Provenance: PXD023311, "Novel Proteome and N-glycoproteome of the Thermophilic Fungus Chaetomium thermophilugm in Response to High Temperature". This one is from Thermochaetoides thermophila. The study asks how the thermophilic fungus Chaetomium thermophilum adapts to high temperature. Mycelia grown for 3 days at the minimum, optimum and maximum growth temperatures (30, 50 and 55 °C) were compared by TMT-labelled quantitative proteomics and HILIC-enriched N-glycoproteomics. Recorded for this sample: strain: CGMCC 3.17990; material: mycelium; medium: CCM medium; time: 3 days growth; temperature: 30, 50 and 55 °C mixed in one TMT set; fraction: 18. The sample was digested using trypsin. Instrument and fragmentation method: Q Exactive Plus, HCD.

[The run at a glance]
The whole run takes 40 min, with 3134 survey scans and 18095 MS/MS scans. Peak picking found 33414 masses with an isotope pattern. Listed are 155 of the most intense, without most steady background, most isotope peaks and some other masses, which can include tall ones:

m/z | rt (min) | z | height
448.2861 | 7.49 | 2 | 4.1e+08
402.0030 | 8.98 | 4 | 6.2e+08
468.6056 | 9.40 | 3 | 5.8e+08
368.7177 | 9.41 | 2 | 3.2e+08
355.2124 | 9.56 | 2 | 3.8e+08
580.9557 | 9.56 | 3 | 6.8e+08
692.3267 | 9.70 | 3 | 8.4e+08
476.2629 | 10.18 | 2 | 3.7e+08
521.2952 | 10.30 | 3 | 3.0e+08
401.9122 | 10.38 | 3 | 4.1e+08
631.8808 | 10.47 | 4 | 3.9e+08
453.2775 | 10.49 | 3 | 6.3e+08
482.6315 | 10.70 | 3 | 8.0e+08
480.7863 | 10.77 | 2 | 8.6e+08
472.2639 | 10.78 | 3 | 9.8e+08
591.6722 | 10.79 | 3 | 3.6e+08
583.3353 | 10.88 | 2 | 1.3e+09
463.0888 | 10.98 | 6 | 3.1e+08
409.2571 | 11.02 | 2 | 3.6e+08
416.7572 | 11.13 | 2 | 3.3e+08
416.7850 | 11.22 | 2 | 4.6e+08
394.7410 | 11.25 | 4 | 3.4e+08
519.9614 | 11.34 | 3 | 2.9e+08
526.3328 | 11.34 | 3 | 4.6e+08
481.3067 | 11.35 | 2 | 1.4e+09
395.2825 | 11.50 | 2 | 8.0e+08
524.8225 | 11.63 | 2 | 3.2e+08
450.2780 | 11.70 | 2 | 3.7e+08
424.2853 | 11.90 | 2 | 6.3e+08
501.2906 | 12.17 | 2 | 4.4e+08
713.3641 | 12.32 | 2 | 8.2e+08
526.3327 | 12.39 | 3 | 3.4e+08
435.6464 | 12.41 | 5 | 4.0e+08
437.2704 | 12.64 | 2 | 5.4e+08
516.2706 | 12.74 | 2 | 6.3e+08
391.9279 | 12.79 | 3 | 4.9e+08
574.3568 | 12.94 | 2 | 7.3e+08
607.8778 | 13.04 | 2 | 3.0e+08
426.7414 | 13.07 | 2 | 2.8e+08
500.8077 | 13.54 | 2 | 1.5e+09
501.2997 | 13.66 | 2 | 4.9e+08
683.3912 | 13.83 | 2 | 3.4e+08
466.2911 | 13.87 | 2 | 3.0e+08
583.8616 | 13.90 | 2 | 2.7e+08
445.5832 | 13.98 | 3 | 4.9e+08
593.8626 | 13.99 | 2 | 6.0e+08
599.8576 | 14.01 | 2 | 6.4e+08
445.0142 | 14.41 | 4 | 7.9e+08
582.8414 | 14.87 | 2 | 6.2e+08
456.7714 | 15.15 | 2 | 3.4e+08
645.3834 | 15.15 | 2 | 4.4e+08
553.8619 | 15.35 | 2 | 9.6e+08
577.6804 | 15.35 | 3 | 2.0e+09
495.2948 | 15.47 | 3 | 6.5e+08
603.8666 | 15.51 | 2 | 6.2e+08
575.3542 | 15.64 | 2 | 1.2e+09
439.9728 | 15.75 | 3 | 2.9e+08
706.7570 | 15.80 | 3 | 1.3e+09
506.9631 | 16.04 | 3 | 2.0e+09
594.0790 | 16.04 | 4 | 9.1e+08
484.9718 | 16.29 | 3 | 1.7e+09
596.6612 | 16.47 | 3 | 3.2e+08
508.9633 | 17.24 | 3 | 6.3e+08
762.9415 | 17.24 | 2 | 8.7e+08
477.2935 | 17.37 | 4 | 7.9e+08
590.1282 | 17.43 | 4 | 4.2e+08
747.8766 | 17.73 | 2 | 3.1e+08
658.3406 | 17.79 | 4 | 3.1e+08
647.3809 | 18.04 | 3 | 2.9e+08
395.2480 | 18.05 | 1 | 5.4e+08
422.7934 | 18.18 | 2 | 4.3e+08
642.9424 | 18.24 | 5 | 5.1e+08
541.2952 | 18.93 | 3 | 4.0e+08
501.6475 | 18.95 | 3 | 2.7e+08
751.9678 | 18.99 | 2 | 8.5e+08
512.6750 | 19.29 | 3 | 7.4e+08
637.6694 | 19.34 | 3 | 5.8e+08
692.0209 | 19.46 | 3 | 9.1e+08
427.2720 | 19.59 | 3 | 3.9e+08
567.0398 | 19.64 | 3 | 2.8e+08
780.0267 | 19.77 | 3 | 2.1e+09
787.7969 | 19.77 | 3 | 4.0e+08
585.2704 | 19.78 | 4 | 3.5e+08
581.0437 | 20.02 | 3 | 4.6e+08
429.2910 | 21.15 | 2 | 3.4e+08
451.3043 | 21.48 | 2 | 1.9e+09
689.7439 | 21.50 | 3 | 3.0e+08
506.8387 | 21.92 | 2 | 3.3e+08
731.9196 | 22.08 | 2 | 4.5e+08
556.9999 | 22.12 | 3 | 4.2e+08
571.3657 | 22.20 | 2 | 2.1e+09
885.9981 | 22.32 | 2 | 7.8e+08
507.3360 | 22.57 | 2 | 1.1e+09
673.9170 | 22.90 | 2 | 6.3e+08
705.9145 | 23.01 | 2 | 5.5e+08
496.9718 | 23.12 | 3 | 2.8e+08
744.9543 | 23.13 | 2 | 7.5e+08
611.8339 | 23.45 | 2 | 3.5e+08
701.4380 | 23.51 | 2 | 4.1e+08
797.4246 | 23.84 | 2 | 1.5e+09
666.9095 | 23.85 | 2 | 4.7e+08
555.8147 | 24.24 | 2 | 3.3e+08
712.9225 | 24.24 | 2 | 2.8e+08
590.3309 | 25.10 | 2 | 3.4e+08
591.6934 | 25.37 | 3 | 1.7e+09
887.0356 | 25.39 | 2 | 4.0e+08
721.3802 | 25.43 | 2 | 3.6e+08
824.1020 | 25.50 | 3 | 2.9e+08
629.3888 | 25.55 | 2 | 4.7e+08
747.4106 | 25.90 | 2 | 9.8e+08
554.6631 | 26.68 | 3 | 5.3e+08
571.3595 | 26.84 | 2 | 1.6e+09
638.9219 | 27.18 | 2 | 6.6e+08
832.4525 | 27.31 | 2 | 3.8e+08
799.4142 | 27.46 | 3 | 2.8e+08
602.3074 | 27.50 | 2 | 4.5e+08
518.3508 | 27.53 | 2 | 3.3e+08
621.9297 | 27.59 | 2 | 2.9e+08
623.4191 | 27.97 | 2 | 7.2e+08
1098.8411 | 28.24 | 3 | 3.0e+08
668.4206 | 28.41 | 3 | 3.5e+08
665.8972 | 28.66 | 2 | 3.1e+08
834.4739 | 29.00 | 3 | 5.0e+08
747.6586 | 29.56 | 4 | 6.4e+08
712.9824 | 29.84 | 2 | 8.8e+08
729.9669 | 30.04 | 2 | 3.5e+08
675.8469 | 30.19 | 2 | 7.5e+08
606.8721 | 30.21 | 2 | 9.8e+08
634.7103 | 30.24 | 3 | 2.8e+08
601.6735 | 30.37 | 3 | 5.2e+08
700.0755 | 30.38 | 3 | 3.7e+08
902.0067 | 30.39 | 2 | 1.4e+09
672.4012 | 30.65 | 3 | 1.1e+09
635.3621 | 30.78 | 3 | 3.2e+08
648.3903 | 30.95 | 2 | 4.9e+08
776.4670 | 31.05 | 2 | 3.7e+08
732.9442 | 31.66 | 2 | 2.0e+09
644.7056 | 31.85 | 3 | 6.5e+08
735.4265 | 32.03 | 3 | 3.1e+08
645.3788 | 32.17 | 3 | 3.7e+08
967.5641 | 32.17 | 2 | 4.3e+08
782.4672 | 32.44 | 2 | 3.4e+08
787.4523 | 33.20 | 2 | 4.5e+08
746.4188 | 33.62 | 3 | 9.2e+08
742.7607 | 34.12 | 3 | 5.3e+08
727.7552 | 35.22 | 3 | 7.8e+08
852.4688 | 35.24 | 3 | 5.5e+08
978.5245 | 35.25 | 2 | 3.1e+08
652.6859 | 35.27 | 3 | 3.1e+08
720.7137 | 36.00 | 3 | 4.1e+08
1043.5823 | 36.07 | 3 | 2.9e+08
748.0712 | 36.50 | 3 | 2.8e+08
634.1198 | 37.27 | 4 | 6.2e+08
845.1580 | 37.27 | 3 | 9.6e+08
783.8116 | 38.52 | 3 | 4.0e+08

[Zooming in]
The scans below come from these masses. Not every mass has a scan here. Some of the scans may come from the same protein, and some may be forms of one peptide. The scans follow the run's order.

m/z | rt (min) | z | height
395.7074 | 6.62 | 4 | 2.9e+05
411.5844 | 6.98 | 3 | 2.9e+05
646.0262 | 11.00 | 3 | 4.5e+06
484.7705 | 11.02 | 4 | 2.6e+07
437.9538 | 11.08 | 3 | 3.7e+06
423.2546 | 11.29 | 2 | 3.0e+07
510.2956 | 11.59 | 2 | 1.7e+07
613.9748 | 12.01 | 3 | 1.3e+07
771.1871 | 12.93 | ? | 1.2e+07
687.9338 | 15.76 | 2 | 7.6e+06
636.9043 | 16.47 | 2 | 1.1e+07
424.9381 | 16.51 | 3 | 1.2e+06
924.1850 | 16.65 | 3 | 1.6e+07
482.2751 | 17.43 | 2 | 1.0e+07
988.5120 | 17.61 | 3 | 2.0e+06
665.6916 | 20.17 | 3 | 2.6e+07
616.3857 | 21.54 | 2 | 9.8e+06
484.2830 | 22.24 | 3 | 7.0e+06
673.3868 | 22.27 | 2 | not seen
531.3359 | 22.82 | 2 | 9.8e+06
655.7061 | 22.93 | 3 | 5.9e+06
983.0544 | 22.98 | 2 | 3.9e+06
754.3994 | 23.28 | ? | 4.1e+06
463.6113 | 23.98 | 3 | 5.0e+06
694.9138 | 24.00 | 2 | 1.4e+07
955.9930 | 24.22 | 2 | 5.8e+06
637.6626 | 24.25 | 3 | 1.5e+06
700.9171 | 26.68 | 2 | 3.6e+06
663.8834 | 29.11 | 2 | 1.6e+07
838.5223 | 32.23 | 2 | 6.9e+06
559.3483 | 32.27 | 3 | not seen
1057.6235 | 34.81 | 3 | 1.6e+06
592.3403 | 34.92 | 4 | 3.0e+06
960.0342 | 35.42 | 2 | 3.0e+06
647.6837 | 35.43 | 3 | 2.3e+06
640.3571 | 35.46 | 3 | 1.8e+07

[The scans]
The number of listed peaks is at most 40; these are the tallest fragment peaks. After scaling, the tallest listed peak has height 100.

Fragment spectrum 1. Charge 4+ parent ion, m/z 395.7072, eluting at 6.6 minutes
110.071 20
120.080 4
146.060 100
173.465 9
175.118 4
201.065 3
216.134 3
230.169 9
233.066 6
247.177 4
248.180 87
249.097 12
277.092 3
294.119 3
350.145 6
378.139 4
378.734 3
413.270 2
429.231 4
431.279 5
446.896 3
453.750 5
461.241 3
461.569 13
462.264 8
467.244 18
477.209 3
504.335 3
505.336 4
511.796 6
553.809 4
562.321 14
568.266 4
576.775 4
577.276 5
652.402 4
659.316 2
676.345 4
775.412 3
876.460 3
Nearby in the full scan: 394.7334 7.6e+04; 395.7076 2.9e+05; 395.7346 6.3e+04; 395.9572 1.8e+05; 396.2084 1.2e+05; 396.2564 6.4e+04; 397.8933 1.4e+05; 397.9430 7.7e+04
Assigned peaks: nothing assigned
First choice: no confident match

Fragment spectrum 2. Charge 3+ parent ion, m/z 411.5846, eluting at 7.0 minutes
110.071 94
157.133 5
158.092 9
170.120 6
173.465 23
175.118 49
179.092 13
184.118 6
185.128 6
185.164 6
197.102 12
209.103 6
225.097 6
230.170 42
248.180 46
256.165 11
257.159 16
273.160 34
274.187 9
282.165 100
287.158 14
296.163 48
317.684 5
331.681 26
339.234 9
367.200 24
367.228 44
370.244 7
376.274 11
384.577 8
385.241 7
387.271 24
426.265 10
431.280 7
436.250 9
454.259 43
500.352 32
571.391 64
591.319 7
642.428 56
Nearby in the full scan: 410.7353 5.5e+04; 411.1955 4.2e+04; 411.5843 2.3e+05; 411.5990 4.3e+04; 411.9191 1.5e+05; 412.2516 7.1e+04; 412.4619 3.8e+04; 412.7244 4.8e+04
Assigned peaks: 175.118 y1; 274.187 y2; 387.271 y3; 500.352 y4; 571.391 y5; 642.428 y6; 367.228 b1; 184.118 b1 2+; 454.259 b2; 591.319 b3; 296.163 b3 2+; 331.681 b4 2+; 367.200 b5 2+; 158.092 y1-NH3; 257.159 y2-NH3; 370.244 y3-NH3; 436.250 b2-H2O; 287.158 b3-H2O 2+; 339.234 a1; 426.265 a2; 157.133 int(AI-CO); 185.128 int(AI); 197.102 int(SH-CO); 209.103 int(HA); 225.097 int(SH); 256.165 int(AAI); 110.071 H immonium; 230.170 intact tag
First choice: [TMT6plex]-HSHAAIIVR
Probability: 99%
Other possibilities: none close
From: DUF676 domain-containing protein (CTHT_0052660, G0SDQ9, Chaetomium thermophilum)

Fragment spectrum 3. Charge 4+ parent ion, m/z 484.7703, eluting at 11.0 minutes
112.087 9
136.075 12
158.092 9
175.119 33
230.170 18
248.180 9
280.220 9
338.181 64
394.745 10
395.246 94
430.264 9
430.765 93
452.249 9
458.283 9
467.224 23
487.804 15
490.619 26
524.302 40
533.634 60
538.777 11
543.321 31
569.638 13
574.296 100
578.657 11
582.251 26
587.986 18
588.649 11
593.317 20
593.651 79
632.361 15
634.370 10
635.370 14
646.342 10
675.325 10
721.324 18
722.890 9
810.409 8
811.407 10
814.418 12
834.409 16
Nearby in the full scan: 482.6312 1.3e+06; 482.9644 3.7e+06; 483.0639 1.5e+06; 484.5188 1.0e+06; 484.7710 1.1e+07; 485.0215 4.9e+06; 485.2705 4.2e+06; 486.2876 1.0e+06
Assigned peaks: 175.119 y1; 338.181 y2; 467.224 y3; 582.251 y4; 538.777 y8 2+; 574.296 y9 2+; 675.325 y11 2+; 395.246 b3 2+; 430.765 b4 2+; 543.321 b6 2+; 490.619 b9 3+; 533.634 b10 3+; 587.986 b11 3+; 158.092 y1-NH3; 721.324 y5-NH3; 834.409 y6-NH3; 112.087 R-NH3 immonium; 136.075 Y immonium; 230.170 intact tag
First choice: [TMT6plex]-K[TMT6plex]SDAPQLRDEYR
Probability: 99%
Other possibilities: none close
From: non-specific serine/threonine protein kinase (CTHT_0045140, G0S9A6, Chaetomium thermophilum)

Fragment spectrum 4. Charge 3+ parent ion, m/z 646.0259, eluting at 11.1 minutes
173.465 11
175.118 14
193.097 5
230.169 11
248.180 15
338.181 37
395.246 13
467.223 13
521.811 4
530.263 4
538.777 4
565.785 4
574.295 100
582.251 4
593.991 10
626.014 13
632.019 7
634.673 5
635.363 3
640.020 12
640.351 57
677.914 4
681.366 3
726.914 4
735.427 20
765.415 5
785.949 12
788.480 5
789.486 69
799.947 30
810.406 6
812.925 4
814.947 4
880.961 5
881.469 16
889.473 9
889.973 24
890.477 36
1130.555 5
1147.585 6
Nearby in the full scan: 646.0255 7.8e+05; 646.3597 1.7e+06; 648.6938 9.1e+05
Same neutral mass as scan 3, in a different charge state and at about the same time. Recurring here: scan 3's b3 2+, y1, y2, y3, y4, y8 2+ and y9 2+.
Assigned peaks: 175.118 y1; 338.181 y2; 467.223 y3; 582.251 y4; 538.777 y8 2+; 1147.585 y9; 574.295 y9 2+; 789.486 b3; 395.246 b3 2+; 677.914 b8 2+; 735.427 b9 2+; 799.947 b10 2+; 530.263 y8-NH3 2+; 1130.555 y9-NH3; 565.785 y9-NH3 2+; 726.914 b9-NH3 2+; 640.020 precursor-H2O 3+; 640.351 precursor-NH3 3+; 230.169 intact tag
First choice: [TMT6plex]-K[TMT6plex]SDAPQLRDEYR
Probability: 99%
Other possibilities: none close
From: non-specific serine/threonine protein kinase (CTHT_0045140, G0S9A6, Chaetomium thermophilum)

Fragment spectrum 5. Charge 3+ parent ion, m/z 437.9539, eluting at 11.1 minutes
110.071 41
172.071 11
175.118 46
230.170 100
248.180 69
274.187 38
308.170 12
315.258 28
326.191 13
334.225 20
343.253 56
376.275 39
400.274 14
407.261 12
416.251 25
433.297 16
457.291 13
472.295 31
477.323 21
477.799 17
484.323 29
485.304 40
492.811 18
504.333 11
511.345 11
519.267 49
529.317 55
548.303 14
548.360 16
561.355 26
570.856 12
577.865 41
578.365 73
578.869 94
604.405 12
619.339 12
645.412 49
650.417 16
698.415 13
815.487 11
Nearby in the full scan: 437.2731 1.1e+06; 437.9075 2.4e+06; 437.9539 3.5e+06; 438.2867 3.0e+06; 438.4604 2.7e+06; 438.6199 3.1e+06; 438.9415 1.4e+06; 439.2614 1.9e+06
Assigned peaks: 376.275 y1; 477.323 y2; 548.360 y3; 645.412 y4; 485.304 y7 2+; 343.253 b1; 511.345 b3; 334.225 b4 2+; 650.417 b4-NH3; 315.258 a1; 230.170 intact tag
First choice: [TMT6plex]-IPARPATK[TMT6plex]
Probability: 95%
Other possibilities: none close
From: Histone deacetylase (CTHT_0004840, G0RXZ5, Chaetomium thermophilum)

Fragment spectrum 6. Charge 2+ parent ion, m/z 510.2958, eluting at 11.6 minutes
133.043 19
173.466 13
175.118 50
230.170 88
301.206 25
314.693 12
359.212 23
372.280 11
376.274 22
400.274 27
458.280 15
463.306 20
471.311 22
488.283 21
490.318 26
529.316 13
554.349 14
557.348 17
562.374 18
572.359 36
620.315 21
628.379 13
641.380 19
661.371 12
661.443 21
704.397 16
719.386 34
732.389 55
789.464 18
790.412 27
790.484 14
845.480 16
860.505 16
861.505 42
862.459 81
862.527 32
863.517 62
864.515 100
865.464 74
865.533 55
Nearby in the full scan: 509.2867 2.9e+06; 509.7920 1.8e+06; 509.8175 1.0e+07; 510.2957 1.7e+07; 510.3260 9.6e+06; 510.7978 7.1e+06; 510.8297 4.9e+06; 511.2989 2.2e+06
Assigned peaks: 175.118 y1; 620.315 y5; 719.386 y6; 301.206 b1; 400.274 b2; 471.311 b3; 572.359 b4; 732.389 b5; 845.480 b6; 554.349 b4-H2O; 372.280 a2; 704.397 a5; 133.043 C(cam) immonium; 230.170 intact tag
First choice: [TMT6plex]-AVATC[Carbamidomethyl]IR
Probability: 99%
Other possibilities: none close
From: Uncharacterized protein (CTHT_0008470, G0S023, Chaetomium thermophilum)

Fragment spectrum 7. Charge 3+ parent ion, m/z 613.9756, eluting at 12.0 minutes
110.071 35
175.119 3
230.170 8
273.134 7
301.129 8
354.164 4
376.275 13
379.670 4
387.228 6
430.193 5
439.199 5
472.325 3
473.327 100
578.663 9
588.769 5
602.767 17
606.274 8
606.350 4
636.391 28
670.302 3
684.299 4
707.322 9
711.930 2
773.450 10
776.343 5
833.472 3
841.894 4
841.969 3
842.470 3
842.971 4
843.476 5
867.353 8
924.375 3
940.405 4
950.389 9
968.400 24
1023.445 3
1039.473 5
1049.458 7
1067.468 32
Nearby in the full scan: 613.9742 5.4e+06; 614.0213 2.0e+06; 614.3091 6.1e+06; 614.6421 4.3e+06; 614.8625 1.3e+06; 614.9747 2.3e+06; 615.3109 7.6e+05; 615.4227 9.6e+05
Assigned peaks: 376.275 y1; 473.327 y2; 636.391 y3; 773.450 y4; 387.228 y4 2+; 606.274 b3; 707.322 b4; 867.353 b5; 968.400 b6; 1067.468 b7; 602.767 b8 2+; 684.299 b9 2+; 950.389 b6-H2O; 1049.458 b7-H2O; 940.405 a6; 1039.473 a7; 273.134 int(HY-CO); 301.129 int(HY); 110.071 H immonium; 230.170 intact tag
First choice: [TMT6plex]-SC[Carbamidomethyl]ETC[Carbamidomethyl]TVHYPK[TMT6plex]
Probability: 99%
Other possibilities: none close
From: Putative very-long-chain protein (CTHT_0040520, G0SA02, Chaetomium thermophilum)

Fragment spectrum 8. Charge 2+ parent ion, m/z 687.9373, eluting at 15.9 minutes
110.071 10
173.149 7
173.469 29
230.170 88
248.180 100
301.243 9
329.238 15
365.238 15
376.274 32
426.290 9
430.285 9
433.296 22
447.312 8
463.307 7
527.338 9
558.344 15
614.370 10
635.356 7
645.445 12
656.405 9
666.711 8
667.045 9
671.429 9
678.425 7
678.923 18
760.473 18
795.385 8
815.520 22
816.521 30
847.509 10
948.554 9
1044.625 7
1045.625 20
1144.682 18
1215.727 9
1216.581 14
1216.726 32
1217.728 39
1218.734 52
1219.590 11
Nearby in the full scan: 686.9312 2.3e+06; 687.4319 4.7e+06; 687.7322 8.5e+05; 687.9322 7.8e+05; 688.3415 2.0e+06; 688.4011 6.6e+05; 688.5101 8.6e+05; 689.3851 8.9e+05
Assigned peaks: 376.274 y1; 447.312 y2; 645.445 y4; 430.285 y2-NH3; 365.238 y5-NH3 2+; 678.923 precursor-H2O 2+; 230.170 intact tag
First choice: [TMT6plex]-TAAGVTVVAK[TMT6plex]
Probability: 90%
Other possibilities: none close
From: Origin recognition complex subunit 4 (CTHT_0033210, G0S5J8, Chaetomium thermophilum)

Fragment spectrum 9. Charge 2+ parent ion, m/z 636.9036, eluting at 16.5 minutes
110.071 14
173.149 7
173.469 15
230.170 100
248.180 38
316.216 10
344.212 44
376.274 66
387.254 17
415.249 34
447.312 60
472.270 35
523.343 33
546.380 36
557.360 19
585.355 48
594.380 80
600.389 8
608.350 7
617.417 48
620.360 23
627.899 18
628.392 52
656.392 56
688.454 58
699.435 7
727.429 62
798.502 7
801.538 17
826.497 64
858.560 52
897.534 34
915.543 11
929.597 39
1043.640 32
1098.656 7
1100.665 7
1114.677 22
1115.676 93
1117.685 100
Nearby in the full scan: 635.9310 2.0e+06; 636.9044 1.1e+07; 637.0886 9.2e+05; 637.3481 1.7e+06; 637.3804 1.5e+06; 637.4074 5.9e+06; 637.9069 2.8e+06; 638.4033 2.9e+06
Assigned peaks: 376.274 y1; 447.312 y2; 546.380 y3; 617.417 y4; 688.454 y5; 801.538 y6; 858.560 y7; 929.597 y8; 344.212 b1; 415.249 b2; 472.270 b3; 585.355 b4; 656.392 b5; 727.429 b6; 826.497 b7; 897.534 b8; 600.389 y4-NH3; 316.216 a1; 387.254 a2; 557.360 a4; 699.435 a6; 798.502 a7; 627.899 precursor-H2O 2+; 628.392 precursor-NH3 2+; 230.170 intact tag
First choice: [TMT6plex]-NAGLAAVAK[TMT6plex]
Probability: 99%
Other possibilities: none close
From: Cullin-1 (CTHT_0039150, G0S3W8, Chaetomium thermophilum)

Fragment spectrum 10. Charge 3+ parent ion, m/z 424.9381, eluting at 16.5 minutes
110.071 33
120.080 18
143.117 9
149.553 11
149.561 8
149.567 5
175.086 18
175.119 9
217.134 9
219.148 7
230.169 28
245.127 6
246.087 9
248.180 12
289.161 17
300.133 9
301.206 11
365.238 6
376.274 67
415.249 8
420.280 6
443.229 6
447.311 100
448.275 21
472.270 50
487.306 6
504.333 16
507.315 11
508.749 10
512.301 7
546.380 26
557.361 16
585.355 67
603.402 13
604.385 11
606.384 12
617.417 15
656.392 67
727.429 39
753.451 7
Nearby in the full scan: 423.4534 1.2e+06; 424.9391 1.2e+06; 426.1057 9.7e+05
Same neutral mass as scan 9, at another charge and at about the same time. The peaks in common include that scan's b3, b4, b5, b6, y1, y2, y3 and y4.
Assigned peaks: 376.274 y1; 447.311 y2; 546.380 y3; 617.417 y4; 415.249 b2; 472.270 b3; 585.355 b4; 656.392 b5; 727.429 b6; 557.361 a4; 230.169 intact tag
First choice: [TMT6plex]-NAGLAAVAK[TMT6plex]
Probability: 99%
Other possibilities: none close
From: Cullin-1 (CTHT_0039150, G0S3W8, Chaetomium thermophilum)

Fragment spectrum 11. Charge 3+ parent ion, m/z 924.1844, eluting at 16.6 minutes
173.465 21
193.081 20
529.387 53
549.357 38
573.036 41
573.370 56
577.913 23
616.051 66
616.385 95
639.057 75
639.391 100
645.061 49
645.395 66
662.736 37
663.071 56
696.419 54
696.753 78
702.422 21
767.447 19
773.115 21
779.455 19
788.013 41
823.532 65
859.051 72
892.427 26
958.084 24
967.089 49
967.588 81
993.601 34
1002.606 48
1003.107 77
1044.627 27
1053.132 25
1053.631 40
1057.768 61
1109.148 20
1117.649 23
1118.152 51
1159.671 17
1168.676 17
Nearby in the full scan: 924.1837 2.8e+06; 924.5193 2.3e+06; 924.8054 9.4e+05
Assigned peaks: 193.081 y2; 1057.768 b3; 529.387 b3 2+; 577.913 b4 2+; 788.013 b8 2+; 823.532 b9 2+; 859.051 b10 2+; 967.089 b12 2+; 1002.606 b13 2+; 1053.132 b14 2+; 1117.649 b15 2+; 958.084 b12-H2O 2+; 993.601 b13-H2O 2+; 1109.148 b15-NH3 2+; 1159.671 b16-NH3 2+; 967.588 b12 2+ isotope; 1003.107 b13 2+ isotope; 1053.631 b14 2+ isotope; 1118.152 b15 2+ isotope
First choice: [TMT6plex]-K[TMT6plex]K[TMT6plex]LPPPPEAAESATETATASS
Probability: 99%
Other possibilities: none close
From: Uncharacterized protein (CTHT_0013790, G0S1J2, Chaetomium thermophilum)

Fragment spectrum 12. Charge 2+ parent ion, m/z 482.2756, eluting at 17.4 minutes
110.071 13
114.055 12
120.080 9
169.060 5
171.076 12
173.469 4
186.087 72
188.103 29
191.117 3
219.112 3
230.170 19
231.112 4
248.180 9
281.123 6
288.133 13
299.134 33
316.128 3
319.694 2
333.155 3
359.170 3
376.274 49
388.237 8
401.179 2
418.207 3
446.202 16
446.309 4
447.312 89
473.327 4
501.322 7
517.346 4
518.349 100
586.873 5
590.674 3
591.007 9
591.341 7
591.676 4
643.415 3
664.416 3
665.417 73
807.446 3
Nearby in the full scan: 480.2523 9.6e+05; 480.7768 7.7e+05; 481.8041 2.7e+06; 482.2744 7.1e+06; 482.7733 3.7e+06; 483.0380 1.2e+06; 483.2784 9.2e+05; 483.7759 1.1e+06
Assigned peaks: 376.274 y1; 447.312 y2; 518.349 y3; 665.417 y4; 114.055 b1; 171.076 b2; 299.134 b3; 446.202 b4; 501.322 y3-NH3; 281.123 b3-H2O; 418.207 a4; 186.087 int(GQ); 191.117 int(FA-CO); 219.112 int(FA); 333.155 int(GQF); 120.080 F immonium; 230.170 intact tag
First choice: [Acetyl]-AGQFAAK[TMT6plex]
Probability: 99%
Other possibilities: none close
From: Small conjugating protein ligase-like protein (CTHT_0057760, G0SCM5, Chaetomium thermophilum)

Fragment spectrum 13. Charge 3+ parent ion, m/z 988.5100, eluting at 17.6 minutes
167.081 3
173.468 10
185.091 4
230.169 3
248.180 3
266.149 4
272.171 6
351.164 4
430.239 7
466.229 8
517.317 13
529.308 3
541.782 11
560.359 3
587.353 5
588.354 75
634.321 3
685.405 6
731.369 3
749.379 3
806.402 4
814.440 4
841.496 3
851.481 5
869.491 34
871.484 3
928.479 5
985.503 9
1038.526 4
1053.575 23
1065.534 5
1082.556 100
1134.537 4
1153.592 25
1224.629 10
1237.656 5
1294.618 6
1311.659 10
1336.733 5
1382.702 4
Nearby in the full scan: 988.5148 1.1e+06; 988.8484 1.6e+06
Assigned peaks: 272.171 y2; 430.239 y4; 529.308 y5; 814.440 y8; 928.479 y10; 985.503 y11; 1082.556 y12; 541.782 y12 2+; 1153.592 y13; 1224.629 y14; 1311.659 y15; 1382.702 y16; 517.317 b3; 588.354 b4; 685.405 b5; 869.491 b7; 1053.575 b9; 1237.656 b11; 1336.733 b12; 1065.534 y12-NH3; 851.481 b7-H2O; 560.359 a4; 841.496 a7; 167.081 int(PS-H2O); 185.091 int(PS); 266.149 int(APP); 466.229 int(PPSPS); 230.169 intact tag
First choice: [TMT6plex]-SSLAPPSPSPSVGSTASAAPGGGPTSVGTPR
Probability: 99%
Other possibilities: none close
From: Putative transcription initiation factor (CTHT_0041450, G0SA94, Chaetomium thermophilum)

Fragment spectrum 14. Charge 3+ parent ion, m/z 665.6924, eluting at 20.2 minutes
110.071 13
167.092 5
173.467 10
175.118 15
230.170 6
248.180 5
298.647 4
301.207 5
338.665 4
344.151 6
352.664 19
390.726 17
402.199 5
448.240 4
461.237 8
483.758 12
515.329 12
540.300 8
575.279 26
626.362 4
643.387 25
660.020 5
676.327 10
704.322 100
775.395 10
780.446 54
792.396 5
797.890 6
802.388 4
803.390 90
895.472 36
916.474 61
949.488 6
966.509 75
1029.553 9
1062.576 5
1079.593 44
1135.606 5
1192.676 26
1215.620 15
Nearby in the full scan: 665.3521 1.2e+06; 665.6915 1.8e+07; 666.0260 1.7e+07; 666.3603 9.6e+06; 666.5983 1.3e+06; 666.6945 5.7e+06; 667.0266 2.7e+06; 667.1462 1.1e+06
Assigned peaks: 175.118 y1; 515.329 y4; 643.387 y5; 780.446 y6; 390.726 y6 2+; 895.472 y7; 448.240 y7 2+; 966.509 y8; 483.758 y8 2+; 1079.593 y9; 540.300 y9 2+; 1192.676 y10; 301.207 b1; 461.237 b2; 575.279 b3; 704.322 b4; 803.390 b5; 916.474 b6; 1029.553 b7; 1215.620 b9; 797.890 b12 2+; 626.362 y5-NH3; 949.488 y8-NH3; 1062.576 y9-NH3; 676.327 a4; 775.395 a5; 660.020 precursor-NH3 3+; 110.071 H immonium; 230.170 intact tag
First choice: [TMT6plex]-AC[Carbamidomethyl]NEVLIADHQNLLR
Probability: 99%
Other possibilities: none close
From: Cullin-1 (CTHT_0039150, G0S3W8, Chaetomium thermophilum)

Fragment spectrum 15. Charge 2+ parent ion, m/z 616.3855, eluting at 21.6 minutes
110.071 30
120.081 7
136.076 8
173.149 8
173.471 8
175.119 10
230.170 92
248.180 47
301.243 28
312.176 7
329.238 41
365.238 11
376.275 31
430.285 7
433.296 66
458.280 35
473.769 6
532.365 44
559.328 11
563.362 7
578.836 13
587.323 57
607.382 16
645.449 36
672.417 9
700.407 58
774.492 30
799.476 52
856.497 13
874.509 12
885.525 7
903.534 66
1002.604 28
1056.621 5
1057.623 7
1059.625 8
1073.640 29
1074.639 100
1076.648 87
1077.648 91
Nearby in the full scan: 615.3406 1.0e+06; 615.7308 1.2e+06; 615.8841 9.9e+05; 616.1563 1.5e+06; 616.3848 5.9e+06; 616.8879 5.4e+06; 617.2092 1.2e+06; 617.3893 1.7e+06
Assigned peaks: 376.275 y1; 433.296 y2; 532.365 y3; 645.449 y4; 774.492 y5; 903.534 y6; 329.238 b1; 458.280 b2; 587.323 b3; 700.407 b4; 799.476 b5; 856.497 b6; 885.525 y6-H2O; 301.243 a1; 430.285 a2; 559.328 a3; 672.417 a4; 607.382 precursor-H2O 2+; 230.170 intact tag
First choice: [TMT6plex]-VEELVGK[TMT6plex]
Probability: 99%
Other possibilities: none close
From: DUF1750-domain-containing protein (CTHT_0060280, G0SEZ9, Chaetomium thermophilum)

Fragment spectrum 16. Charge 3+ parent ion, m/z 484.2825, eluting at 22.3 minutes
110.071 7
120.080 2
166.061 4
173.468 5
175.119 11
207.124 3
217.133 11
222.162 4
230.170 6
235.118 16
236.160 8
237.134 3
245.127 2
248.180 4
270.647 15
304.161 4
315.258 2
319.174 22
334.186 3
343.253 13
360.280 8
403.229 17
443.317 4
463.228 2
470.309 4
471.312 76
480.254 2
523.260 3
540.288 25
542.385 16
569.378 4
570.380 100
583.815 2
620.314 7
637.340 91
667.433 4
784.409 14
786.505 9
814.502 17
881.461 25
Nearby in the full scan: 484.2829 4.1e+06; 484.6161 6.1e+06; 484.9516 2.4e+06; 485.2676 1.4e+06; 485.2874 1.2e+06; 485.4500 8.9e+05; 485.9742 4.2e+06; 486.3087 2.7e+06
Assigned peaks: 175.119 y1; 304.161 y2; 403.229 y3; 540.288 y4; 270.647 y4 2+; 637.340 y5; 319.174 y5 2+; 784.409 y6; 881.461 y7; 343.253 b1; 471.312 b2; 570.380 b3; 667.433 b4; 814.502 b5; 523.260 y4-NH3; 620.314 y5-NH3; 315.258 a1; 443.317 a2; 542.385 a3; 786.505 a5; 207.124 int(PH-CO); 217.133 int(PF-CO); 235.118 int(PH); 237.134 int(HV); 245.127 int(PF); 334.186 int(PHV); 463.228 int(PHVE); 110.071 H immonium; 120.080 F immonium; 230.170 intact tag
First choice: [TMT6plex]-LQVPFPHVER
Probability: 99%
Other possibilities: none close
From: Putative lipid-binding protein (CTHT_0056130, G0SC68, Chaetomium thermophilum)

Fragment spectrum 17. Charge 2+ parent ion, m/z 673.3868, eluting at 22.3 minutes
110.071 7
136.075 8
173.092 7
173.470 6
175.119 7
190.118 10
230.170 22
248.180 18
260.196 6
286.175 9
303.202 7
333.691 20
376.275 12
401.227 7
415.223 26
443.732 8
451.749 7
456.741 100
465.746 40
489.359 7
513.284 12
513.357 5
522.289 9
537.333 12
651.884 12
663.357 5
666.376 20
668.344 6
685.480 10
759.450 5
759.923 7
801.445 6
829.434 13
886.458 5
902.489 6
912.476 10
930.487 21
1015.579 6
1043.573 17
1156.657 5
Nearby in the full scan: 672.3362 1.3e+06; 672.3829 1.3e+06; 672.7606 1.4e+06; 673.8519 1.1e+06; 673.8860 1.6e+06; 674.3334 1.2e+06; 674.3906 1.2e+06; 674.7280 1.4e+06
Assigned peaks: nothing assigned
First choice: unknown

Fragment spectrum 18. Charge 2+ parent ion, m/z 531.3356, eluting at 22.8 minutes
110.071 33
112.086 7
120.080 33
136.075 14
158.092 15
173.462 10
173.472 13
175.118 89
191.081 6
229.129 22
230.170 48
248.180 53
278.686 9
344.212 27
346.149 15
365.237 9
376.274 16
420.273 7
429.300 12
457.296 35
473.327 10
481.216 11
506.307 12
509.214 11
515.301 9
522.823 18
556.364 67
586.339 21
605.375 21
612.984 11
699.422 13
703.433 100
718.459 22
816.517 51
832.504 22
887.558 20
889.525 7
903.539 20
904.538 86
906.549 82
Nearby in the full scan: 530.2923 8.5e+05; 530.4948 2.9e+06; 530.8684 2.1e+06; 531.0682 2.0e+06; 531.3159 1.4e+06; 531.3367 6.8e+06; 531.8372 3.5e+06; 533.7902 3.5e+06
Assigned peaks: 175.118 y1; 506.307 y4; 605.375 y5; 718.459 y6; 344.212 b1; 457.296 b2; 556.364 b3; 703.433 b4; 816.517 b5; 887.558 b6; 158.092 y1-NH3; 229.129 y2-NH3; 429.300 a2; 522.823 precursor-NH3 2+; 112.086 R-NH3 immonium; 120.080 F immonium; 230.170 intact tag
First choice: [TMT6plex]-NIVFIAR
Probability: 99%
Other possibilities: none close
From: Small conjugating protein ligase-like protein (CTHT_0057760, G0SCM5, Chaetomium thermophilum)

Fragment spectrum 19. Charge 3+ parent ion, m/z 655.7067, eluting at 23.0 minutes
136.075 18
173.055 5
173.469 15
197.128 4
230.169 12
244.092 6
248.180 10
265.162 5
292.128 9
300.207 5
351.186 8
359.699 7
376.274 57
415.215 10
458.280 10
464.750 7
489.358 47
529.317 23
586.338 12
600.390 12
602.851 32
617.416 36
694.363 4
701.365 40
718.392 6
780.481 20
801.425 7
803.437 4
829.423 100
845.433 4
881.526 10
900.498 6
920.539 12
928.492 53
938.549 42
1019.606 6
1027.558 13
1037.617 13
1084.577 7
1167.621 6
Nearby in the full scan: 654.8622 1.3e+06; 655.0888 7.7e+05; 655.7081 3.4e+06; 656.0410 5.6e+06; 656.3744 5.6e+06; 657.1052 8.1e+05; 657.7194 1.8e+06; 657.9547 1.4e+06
Assigned peaks: 376.274 y1; 489.358 y2; 617.416 y3; 780.481 y4; 881.526 y5; 938.549 y6; 1037.617 y7; 458.280 b2; 529.317 b3; 586.338 b4; 701.365 b5; 829.423 b6; 928.492 b7; 1027.558 b8; 1084.577 b9; 600.390 y3-NH3; 920.539 y6-H2O; 1019.606 y7-H2O; 1167.621 b10-H2O; 801.425 a6; 900.498 a7; 173.055 int(GD); 244.092 int(DQ); 292.128 int(YQ); 136.075 Y immonium; 230.169 intact tag
First choice: [TMT6plex]-DIAGDQVVGTYQIK[TMT6plex]
Probability: 99%
Other possibilities: none close
From: Putative lipid-binding protein (CTHT_0056130, G0SC68, Chaetomium thermophilum)

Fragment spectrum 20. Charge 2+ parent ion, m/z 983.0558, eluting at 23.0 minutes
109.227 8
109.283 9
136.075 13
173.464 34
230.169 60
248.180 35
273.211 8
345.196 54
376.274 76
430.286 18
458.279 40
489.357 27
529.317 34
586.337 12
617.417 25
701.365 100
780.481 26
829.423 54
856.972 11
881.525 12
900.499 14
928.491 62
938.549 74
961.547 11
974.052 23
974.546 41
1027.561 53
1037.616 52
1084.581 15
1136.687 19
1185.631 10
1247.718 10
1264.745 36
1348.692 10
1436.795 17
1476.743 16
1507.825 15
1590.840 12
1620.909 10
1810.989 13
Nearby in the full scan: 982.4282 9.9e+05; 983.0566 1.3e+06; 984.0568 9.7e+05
The same neutral mass as scan 19, at another charge and at about the same time. Shared peaks include that scan's b9, y1, y2, y3, y4, y5, y6 and y7.
Assigned peaks: 376.274 y1; 489.357 y2; 617.417 y3; 780.481 y4; 881.525 y5; 938.549 y6; 1037.616 y7; 1136.687 y8; 1264.745 y9; 1436.795 y11; 1507.825 y12; 1620.909 y13; 345.196 b1; 458.279 b2; 529.317 b3; 586.337 b4; 701.365 b5; 829.423 b6; 928.491 b7; 1027.561 b8; 1084.581 b9; 1185.631 b10; 1348.692 b11; 1476.743 b12; 1247.718 y9-NH3; 430.286 a2; 900.499 a7; 974.052 precursor-H2O 2+; 974.546 precursor-NH3 2+; 136.075 Y immonium; 230.169 intact tag
First choice: [TMT6plex]-DIAGDQVVGTYQIK[TMT6plex]
Probability: 99%
Other possibilities: none close
From: Putative lipid-binding protein (CTHT_0056130, G0SC68, Chaetomium thermophilum)

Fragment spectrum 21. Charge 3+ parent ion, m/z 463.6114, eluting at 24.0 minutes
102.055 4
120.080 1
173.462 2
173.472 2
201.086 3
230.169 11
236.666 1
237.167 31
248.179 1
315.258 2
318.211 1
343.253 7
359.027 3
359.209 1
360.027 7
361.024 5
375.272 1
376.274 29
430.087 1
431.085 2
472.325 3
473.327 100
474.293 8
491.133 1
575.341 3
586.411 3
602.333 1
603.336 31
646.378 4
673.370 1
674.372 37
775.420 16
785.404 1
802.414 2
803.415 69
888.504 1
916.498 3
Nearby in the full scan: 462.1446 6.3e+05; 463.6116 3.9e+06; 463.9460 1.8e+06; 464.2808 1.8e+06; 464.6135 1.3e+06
Assigned peaks: 376.274 y1; 473.327 y2; 237.167 y2 2+; 586.411 y3; 343.253 b1; 474.293 b2; 603.336 b3; 674.372 b4; 803.415 b5; 916.498 b6; 785.404 b5-H2O; 315.258 a1; 575.341 a3; 646.378 a4; 775.420 a5; 888.504 a6; 201.086 int(EA); 102.055 E immonium; 230.169 intact tag
First choice: [TMT6plex]-LMEAELPK[TMT6plex]
Probability: 99%
Other possibilities: none close
From: Putative lipid-binding protein (CTHT_0056130, G0SC68, Chaetomium thermophilum)

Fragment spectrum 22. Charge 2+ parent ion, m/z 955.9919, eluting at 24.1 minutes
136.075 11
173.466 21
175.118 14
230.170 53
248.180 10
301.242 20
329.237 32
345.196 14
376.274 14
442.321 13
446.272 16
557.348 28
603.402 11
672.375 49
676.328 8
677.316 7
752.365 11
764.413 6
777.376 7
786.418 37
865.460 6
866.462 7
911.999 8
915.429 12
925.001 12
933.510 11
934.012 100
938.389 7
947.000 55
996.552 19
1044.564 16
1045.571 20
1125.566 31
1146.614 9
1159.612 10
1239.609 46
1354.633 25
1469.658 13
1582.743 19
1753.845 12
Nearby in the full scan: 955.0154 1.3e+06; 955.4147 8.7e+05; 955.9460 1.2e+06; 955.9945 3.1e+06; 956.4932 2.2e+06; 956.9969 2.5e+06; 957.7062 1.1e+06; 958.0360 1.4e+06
Assigned peaks: 175.118 y1; 752.365 y6; 915.429 y7; 1125.566 y9; 1239.609 y10; 1354.633 y11; 1469.658 y12; 1582.743 y13; 329.237 b1; 442.321 b2; 557.348 b3; 672.375 b4; 786.418 b5; 996.552 b7; 1159.612 b8; 865.460 b6-H2O; 301.242 a1; 136.075 Y immonium; 230.170 intact tag
First choice: [TMT6plex]-VLDDNPLYANQTYR
Probability: 99%
Other possibilities: none close
From: Small conjugating protein ligase-like protein (CTHT_0057760, G0SCM5, Chaetomium thermophilum)

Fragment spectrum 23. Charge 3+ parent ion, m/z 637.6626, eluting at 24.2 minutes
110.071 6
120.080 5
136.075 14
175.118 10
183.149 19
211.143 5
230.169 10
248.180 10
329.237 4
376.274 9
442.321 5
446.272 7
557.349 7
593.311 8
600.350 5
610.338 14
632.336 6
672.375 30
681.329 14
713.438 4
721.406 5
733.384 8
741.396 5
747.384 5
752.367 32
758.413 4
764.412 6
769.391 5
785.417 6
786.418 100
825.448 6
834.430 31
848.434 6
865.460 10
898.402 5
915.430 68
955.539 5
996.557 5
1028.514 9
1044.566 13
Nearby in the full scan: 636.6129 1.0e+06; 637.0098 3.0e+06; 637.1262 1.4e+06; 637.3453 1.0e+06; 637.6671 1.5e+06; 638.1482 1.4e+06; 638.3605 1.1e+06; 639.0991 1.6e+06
Same neutral mass as scan 22, at another charge and at about the same time. Shared peaks include that scan's b2, b3, b4, b5, b7, y1, y6 and y7.
Assigned peaks: 175.118 y1; 681.329 y5; 752.367 y6; 915.430 y7; 1028.514 y8; 329.237 b1; 442.321 b2; 557.349 b3; 672.375 b4; 786.418 b5; 996.557 b7; 898.402 y7-NH3; 769.391 b5-NH3; 865.460 b6-H2O; 183.149 int(PL-CO); 211.143 int(PL); 136.075 Y immonium; 230.169 intact tag
First choice: [TMT6plex]-VLDDNPLYANQTYR
Probability: 99%
Other possibilities: none close
From: Small conjugating protein ligase-like protein (CTHT_0057760, G0SCM5, Chaetomium thermophilum)

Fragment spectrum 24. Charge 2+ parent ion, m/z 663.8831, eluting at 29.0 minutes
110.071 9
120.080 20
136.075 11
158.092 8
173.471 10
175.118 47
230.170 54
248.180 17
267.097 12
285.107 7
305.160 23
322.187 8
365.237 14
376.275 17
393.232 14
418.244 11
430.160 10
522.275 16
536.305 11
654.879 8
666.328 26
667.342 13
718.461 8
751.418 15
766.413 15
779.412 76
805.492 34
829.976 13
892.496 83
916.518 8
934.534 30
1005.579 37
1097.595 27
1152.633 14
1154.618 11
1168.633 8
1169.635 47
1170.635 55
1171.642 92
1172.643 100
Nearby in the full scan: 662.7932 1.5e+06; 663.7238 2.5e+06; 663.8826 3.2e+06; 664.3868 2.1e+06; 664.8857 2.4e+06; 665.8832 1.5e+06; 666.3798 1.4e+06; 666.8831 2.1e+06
Assigned peaks: 175.118 y1; 322.187 y2; 718.461 y6; 805.492 y7; 934.534 y8; 393.232 b1; 522.275 b2; 666.328 b4; 779.412 b5; 892.496 b6; 1005.579 b7; 158.092 y1-NH3; 305.160 y2-NH3; 418.244 y3-NH3; 916.518 y8-H2O; 365.237 a1; 751.418 a5; 654.879 precursor-H2O 2+; 120.080 F immonium; 136.075 Y immonium; 230.170 intact tag
First choice: [TMT6plex]-YESGLIIFR
Probability: 99%
Other possibilities: none close
From: Putative lipid-binding protein (CTHT_0056130, G0SC68, Chaetomium thermophilum)

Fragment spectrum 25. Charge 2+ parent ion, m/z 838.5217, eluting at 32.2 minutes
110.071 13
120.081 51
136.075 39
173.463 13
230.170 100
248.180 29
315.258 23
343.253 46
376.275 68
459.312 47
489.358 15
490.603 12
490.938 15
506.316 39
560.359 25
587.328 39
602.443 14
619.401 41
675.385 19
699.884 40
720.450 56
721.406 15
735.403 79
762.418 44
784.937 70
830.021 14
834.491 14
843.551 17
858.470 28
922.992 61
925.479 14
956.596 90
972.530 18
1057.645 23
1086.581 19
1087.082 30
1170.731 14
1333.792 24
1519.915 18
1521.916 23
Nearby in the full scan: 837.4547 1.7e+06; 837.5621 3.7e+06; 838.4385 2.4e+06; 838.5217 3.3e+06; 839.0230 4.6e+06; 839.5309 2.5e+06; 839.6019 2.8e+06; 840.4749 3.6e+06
Assigned peaks: 376.275 y1; 489.358 y2; 602.443 y3; 956.596 y6; 1057.645 y7; 1170.731 y8; 1333.792 y9; 343.253 b1; 506.316 b2; 619.401 b3; 720.450 b4; 315.258 a1; 136.075 Y immonium; 230.170 intact tag
First choice: [TMT6plex]-IYLTPQELLK[TMT6plex]
Probability: 99%
Other possibilities: none close
From: Putative lipid-binding protein (CTHT_0056130, G0SC68, Chaetomium thermophilum)

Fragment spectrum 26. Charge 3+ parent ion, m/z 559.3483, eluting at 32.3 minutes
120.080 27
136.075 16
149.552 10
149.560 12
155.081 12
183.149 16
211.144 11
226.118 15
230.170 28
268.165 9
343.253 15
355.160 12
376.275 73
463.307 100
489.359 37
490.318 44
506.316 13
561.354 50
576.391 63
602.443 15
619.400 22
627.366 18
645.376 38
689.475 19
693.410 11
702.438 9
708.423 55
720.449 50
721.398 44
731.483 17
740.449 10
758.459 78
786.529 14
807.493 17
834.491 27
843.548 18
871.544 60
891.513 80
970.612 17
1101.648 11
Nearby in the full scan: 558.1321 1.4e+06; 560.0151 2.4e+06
The same neutral mass as scan 25, in a different charge state and at about the same time. Recurring here: scan 25's b1, b2, b3, b4, y1, y2 and y3.
Assigned peaks: 376.275 y1; 489.359 y2; 602.443 y3; 731.483 y4; 343.253 b1; 506.316 b2; 619.400 b3; 720.449 b4; 702.438 b4-H2O; 355.160 int(PQE); 136.075 Y immonium; 230.170 intact tag
First choice: [TMT6plex]-IYLTPQELLK[TMT6plex]
Probability: 99%
Other possibilities: none close
From: Putative lipid-binding protein (CTHT_0056130, G0SC68, Chaetomium thermophilum)

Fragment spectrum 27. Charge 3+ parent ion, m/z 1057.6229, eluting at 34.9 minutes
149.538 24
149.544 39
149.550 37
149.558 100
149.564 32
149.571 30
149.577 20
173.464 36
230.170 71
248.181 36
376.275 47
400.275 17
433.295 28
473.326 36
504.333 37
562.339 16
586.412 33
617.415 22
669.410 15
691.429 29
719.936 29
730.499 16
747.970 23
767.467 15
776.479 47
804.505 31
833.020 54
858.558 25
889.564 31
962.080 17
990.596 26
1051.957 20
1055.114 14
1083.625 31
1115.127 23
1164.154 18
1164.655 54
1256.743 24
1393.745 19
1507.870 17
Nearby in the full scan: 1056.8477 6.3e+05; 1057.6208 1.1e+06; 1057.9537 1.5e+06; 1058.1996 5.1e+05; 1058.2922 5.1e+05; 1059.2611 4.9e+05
Assigned peaks: 376.275 y1; 433.295 y2; 504.333 y3; 617.415 y4; 730.499 y5; 858.558 y7; 1393.745 y12; 400.275 b2; 669.410 b8 2+; 719.936 b9 2+; 776.479 b10 2+; 833.020 b11 2+; 889.564 b12 2+; 990.596 b14 2+; 1083.625 b16 2+; 767.467 b10-H2O 2+; 1051.957 precursor-NH3 3+; 230.170 intact tag
First choice: [TMT6plex]-GLPE[Carbamidomethyl]K[TMT6plex]PTVTLLLSDADFGALIAGK[TMT6plex]
Probability: 70%
Other possibilities: none close
From: Putative lipid transfer protein (CTHT_0052550, G0SDP8, Chaetomium thermophilum), if the peptide is right

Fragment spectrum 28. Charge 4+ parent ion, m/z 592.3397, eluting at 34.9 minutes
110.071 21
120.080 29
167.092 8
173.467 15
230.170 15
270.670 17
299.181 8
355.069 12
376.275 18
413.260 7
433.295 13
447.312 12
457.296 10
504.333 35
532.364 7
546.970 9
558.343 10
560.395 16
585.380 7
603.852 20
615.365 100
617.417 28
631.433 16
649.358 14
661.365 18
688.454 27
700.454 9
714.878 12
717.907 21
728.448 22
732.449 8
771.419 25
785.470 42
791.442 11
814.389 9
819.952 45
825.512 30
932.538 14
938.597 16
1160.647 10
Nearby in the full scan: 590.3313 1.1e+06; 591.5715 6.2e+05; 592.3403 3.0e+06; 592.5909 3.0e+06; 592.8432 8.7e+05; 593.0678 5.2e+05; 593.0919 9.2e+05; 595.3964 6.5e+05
Assigned peaks: 376.275 y1; 447.312 y2; 560.395 y3; 631.433 y4; 825.512 y5; 413.260 y5 2+; 938.597 y6; 603.852 y8 2+; 661.365 y9 2+; 717.907 y10 2+; 791.442 y11 2+; 819.952 y12 2+; 546.970 y12 3+; 457.296 b2; 558.343 b3; 615.365 b4; 728.448 b5; 785.470 b6; 932.538 b7; 1160.647 b9; 649.358 b10 2+; 714.878 b11 2+; 771.419 b12 2+; 700.454 a5; 110.071 H immonium; 120.080 F immonium; 230.170 intact tag
First choice: [TMT6plex]-INTGIGFLDHMLH[Carbamidomethyl]ALAK[TMT6plex]
Probability: 70%
Other possibilities: none close
From: Imidazoleglycerol-phosphate dehydratase (CTHT_0066510, G0SGJ1, Chaetomium thermophilum), if the peptide is right

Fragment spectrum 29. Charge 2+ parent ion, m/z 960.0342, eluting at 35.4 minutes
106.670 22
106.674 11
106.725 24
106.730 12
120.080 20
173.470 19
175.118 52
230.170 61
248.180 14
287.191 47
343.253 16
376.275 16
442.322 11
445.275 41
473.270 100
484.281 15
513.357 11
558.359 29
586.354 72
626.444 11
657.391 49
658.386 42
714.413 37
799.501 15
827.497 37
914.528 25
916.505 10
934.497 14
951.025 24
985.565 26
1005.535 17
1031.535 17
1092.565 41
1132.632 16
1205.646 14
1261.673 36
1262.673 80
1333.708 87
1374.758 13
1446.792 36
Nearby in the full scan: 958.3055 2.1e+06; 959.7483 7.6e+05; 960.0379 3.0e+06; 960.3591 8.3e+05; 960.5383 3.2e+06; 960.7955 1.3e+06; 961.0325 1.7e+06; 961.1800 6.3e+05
Assigned peaks: 175.118 y1; 658.386 y6; 934.497 y8; 1005.535 y9; 1092.565 y10; 1205.646 y11; 1262.673 y12; 1333.708 y13; 1446.792 y14; 287.191 b1; 473.270 b2; 586.354 b3; 657.391 b4; 714.413 b5; 827.497 b6; 914.528 b7; 985.565 b8; 1132.632 b9; 1261.673 b10; 1374.758 b11; 445.275 a2; 558.359 a3; 799.501 a6; 951.025 precursor-H2O 2+; 120.080 F immonium; 230.170 intact tag
First choice: [TMT6plex]-GWIAGLSAFELAGLER
Probability: 99%
Other possibilities: none close
From: NONE-like protein (CTHT_0008190, G0RZZ7, Chaetomium thermophilum)

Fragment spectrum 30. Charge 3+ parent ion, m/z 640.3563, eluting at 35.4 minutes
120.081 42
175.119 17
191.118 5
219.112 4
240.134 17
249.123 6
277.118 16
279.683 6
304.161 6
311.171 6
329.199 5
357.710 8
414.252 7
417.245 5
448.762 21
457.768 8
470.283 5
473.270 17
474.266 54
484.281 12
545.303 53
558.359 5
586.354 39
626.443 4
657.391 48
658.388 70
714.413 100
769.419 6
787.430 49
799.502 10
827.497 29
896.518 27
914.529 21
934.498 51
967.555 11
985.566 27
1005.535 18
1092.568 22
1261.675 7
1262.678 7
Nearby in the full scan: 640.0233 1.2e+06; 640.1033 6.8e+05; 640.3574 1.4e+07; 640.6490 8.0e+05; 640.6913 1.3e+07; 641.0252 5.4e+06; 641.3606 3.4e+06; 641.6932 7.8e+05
The same neutral mass as scan 29, at another charge and at about the same time. Shared peaks include scan 29's b8, b10, y1, y6, y8, y9, y10 and y12.
Assigned peaks: 175.119 y1; 304.161 y2; 417.245 y3; 474.266 y4; 545.303 y5; 658.388 y6; 787.430 y7; 934.498 y8; 1005.535 y9; 1092.568 y10; 1262.678 y12; 473.270 b2; 586.354 b3; 657.391 b4; 714.413 b5; 827.497 b6; 914.529 b7; 985.566 b8; 1261.675 b10; 769.419 y7-H2O; 896.518 b7-H2O; 967.555 b8-H2O; 558.359 a3; 799.502 a6; 191.118 int(AF-CO); 219.112 int(AF); 249.123 int(FE-CO); 277.118 int(FE); 120.081 F immonium
First choice: [TMT6plex]-GWIAGLSAFELAGLER
Probability: 99%
Other possibilities: none close
From: NONE-like protein (CTHT_0008190, G0RZZ7, Chaetomium thermophilum)

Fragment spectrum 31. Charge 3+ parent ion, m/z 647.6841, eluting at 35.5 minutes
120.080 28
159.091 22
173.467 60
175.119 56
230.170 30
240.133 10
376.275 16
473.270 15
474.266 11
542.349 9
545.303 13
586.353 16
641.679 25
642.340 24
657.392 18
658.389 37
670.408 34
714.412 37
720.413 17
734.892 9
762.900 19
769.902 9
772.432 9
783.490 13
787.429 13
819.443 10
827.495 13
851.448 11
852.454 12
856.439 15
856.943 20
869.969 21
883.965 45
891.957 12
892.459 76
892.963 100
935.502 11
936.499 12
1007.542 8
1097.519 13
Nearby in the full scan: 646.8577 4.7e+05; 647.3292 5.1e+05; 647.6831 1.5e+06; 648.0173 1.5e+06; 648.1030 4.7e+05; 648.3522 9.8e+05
Assigned peaks: nothing assigned
First choice: no peptide assigned

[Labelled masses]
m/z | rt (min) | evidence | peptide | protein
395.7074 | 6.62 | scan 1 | unlabelled | -
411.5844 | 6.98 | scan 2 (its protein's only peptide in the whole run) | [TMT6plex]-HSHAAIIVR | DUF676 domain-containing protein (G0SDQ9) (rests on one peptide)
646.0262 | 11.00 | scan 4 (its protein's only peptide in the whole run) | [TMT6plex]-K[TMT6plex]SDAPQLRDEYR | non-specific serine/threonine protein kinase (G0S9A6) (rests on one peptide)
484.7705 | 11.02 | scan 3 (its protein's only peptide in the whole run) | [TMT6plex]-K[TMT6plex]SDAPQLRDEYR | non-specific serine/threonine protein kinase (G0S9A6) (rests on one peptide)
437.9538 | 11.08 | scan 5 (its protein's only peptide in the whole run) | [TMT6plex]-IPARPATK[TMT6plex] | Histone deacetylase (G0RXZ5) (rests on one peptide)
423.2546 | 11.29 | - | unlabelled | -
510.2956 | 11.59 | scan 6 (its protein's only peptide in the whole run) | [TMT6plex]-AVATC[Carbamidomethyl]IR | Uncharacterized protein (G0S023) (rests on one peptide)
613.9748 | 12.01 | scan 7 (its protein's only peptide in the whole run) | [TMT6plex]-SC[Carbamidomethyl]ETC[Carbamidomethyl]TVHYPK[TMT6plex] | Putative very-long-chain protein (G0SA02) (rests on one peptide)
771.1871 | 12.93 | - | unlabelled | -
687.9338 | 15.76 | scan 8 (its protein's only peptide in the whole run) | [TMT6plex]-TAAGVTVVAK[TMT6plex] | Origin recognition complex subunit 4 (G0S5J8) (rests on one peptide)
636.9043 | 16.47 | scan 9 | [TMT6plex]-NAGLAAVAK[TMT6plex] | Cullin-1 (G0S3W8)
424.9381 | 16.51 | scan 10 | [TMT6plex]-NAGLAAVAK[TMT6plex] | Cullin-1 (G0S3W8)
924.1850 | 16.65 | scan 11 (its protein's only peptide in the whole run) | [TMT6plex]-K[TMT6plex]K[TMT6plex]LPPPPEAAESATETATASS | Uncharacterized protein (G0S1J2) (rests on one peptide)
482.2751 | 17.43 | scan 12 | [Acetyl]-AGQFAAK[TMT6plex] | Small conjugating protein ligase-like protein (G0SCM5)
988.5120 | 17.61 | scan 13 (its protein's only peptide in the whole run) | [TMT6plex]-SSLAPPSPSPSVGSTASAAPGGGPTSVGTPR | Putative transcription initiation factor (G0SA94) (rests on one peptide)
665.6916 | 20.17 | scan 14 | [TMT6plex]-AC[Carbamidomethyl]NEVLIADHQNLLR | Cullin-1 (G0S3W8)
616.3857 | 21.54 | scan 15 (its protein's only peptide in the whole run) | [TMT6plex]-VEELVGK[TMT6plex] | DUF1750-domain-containing protein (G0SEZ9) (rests on one peptide)
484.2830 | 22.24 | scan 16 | [TMT6plex]-LQVPFPHVER | Putative lipid-binding protein (G0SC68)
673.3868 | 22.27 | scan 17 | unlabelled | -
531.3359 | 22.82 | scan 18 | [TMT6plex]-NIVFIAR | Small conjugating protein ligase-like protein (G0SCM5)
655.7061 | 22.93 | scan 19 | [TMT6plex]-DIAGDQVVGTYQIK[TMT6plex] | Putative lipid-binding protein (G0SC68)
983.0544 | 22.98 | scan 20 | [TMT6plex]-DIAGDQVVGTYQIK[TMT6plex] | Putative lipid-binding protein (G0SC68)
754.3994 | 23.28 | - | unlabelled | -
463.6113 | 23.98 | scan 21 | [TMT6plex]-LMEAELPK[TMT6plex] | Putative lipid-binding protein (G0SC68)
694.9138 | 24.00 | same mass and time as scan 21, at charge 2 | [TMT6plex]-LMEAELPK[TMT6plex] | Putative lipid-binding protein (G0SC68)
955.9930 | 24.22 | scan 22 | [TMT6plex]-VLDDNPLYANQTYR | Small conjugating protein ligase-like protein (G0SCM5)
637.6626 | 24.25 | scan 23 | [TMT6plex]-VLDDNPLYANQTYR | Small conjugating protein ligase-like protein (G0SCM5)
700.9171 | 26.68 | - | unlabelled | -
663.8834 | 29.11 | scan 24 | [TMT6plex]-YESGLIIFR | Putative lipid-binding protein (G0SC68)
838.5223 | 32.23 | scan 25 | [TMT6plex]-IYLTPQELLK[TMT6plex] | Putative lipid-binding protein (G0SC68)
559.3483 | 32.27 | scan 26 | [TMT6plex]-IYLTPQELLK[TMT6plex] | Putative lipid-binding protein (G0SC68)
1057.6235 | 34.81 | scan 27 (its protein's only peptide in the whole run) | [TMT6plex]-GLPE[Carbamidomethyl]K[TMT6plex]PTVTLLLSDADFGALIAGK[TMT6plex] (uncertain) | Putative lipid transfer protein (G0SDP8), if the peptide is right (rests on one peptide)
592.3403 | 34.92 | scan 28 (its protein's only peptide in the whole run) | [TMT6plex]-INTGIGFLDHMLH[Carbamidomethyl]ALAK[TMT6plex] (uncertain) | Imidazoleglycerol-phosphate dehydratase (G0SGJ1), if the peptide is right (rests on one peptide)
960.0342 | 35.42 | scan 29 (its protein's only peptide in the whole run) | [TMT6plex]-GWIAGLSAFELAGLER | NONE-like protein (G0RZZ7) (rests on one peptide)
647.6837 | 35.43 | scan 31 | unlabelled | -
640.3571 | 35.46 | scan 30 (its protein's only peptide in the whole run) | [TMT6plex]-GWIAGLSAFELAGLER | NONE-like protein (G0RZZ7) (rests on one peptide)

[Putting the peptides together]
- Scans 9, 10 and 14: 2 peptides of Cullin-1 (CTHT_0039150, G0S3W8, Chaetomium thermophilum). These scans cover residues 283-297 and 339-347 of its 765 residues.
- Scans 12, 18, 22 and 23: 3 peptides of Small conjugating protein ligase-like protein (CTHT_0057760, G0SCM5, Chaetomium thermophilum). These scans cover residues 2-8, 42-55 and 213-219 of its 806 residues.
- Scans 16, 19, 20, 21, 24, 25 and 26: 5 peptides of Putative lipid-binding protein (CTHT_0056130, G0SC68, Chaetomium thermophilum). These scans cover residues 358-367, 658-671 and 948-974 of its 1993 residues.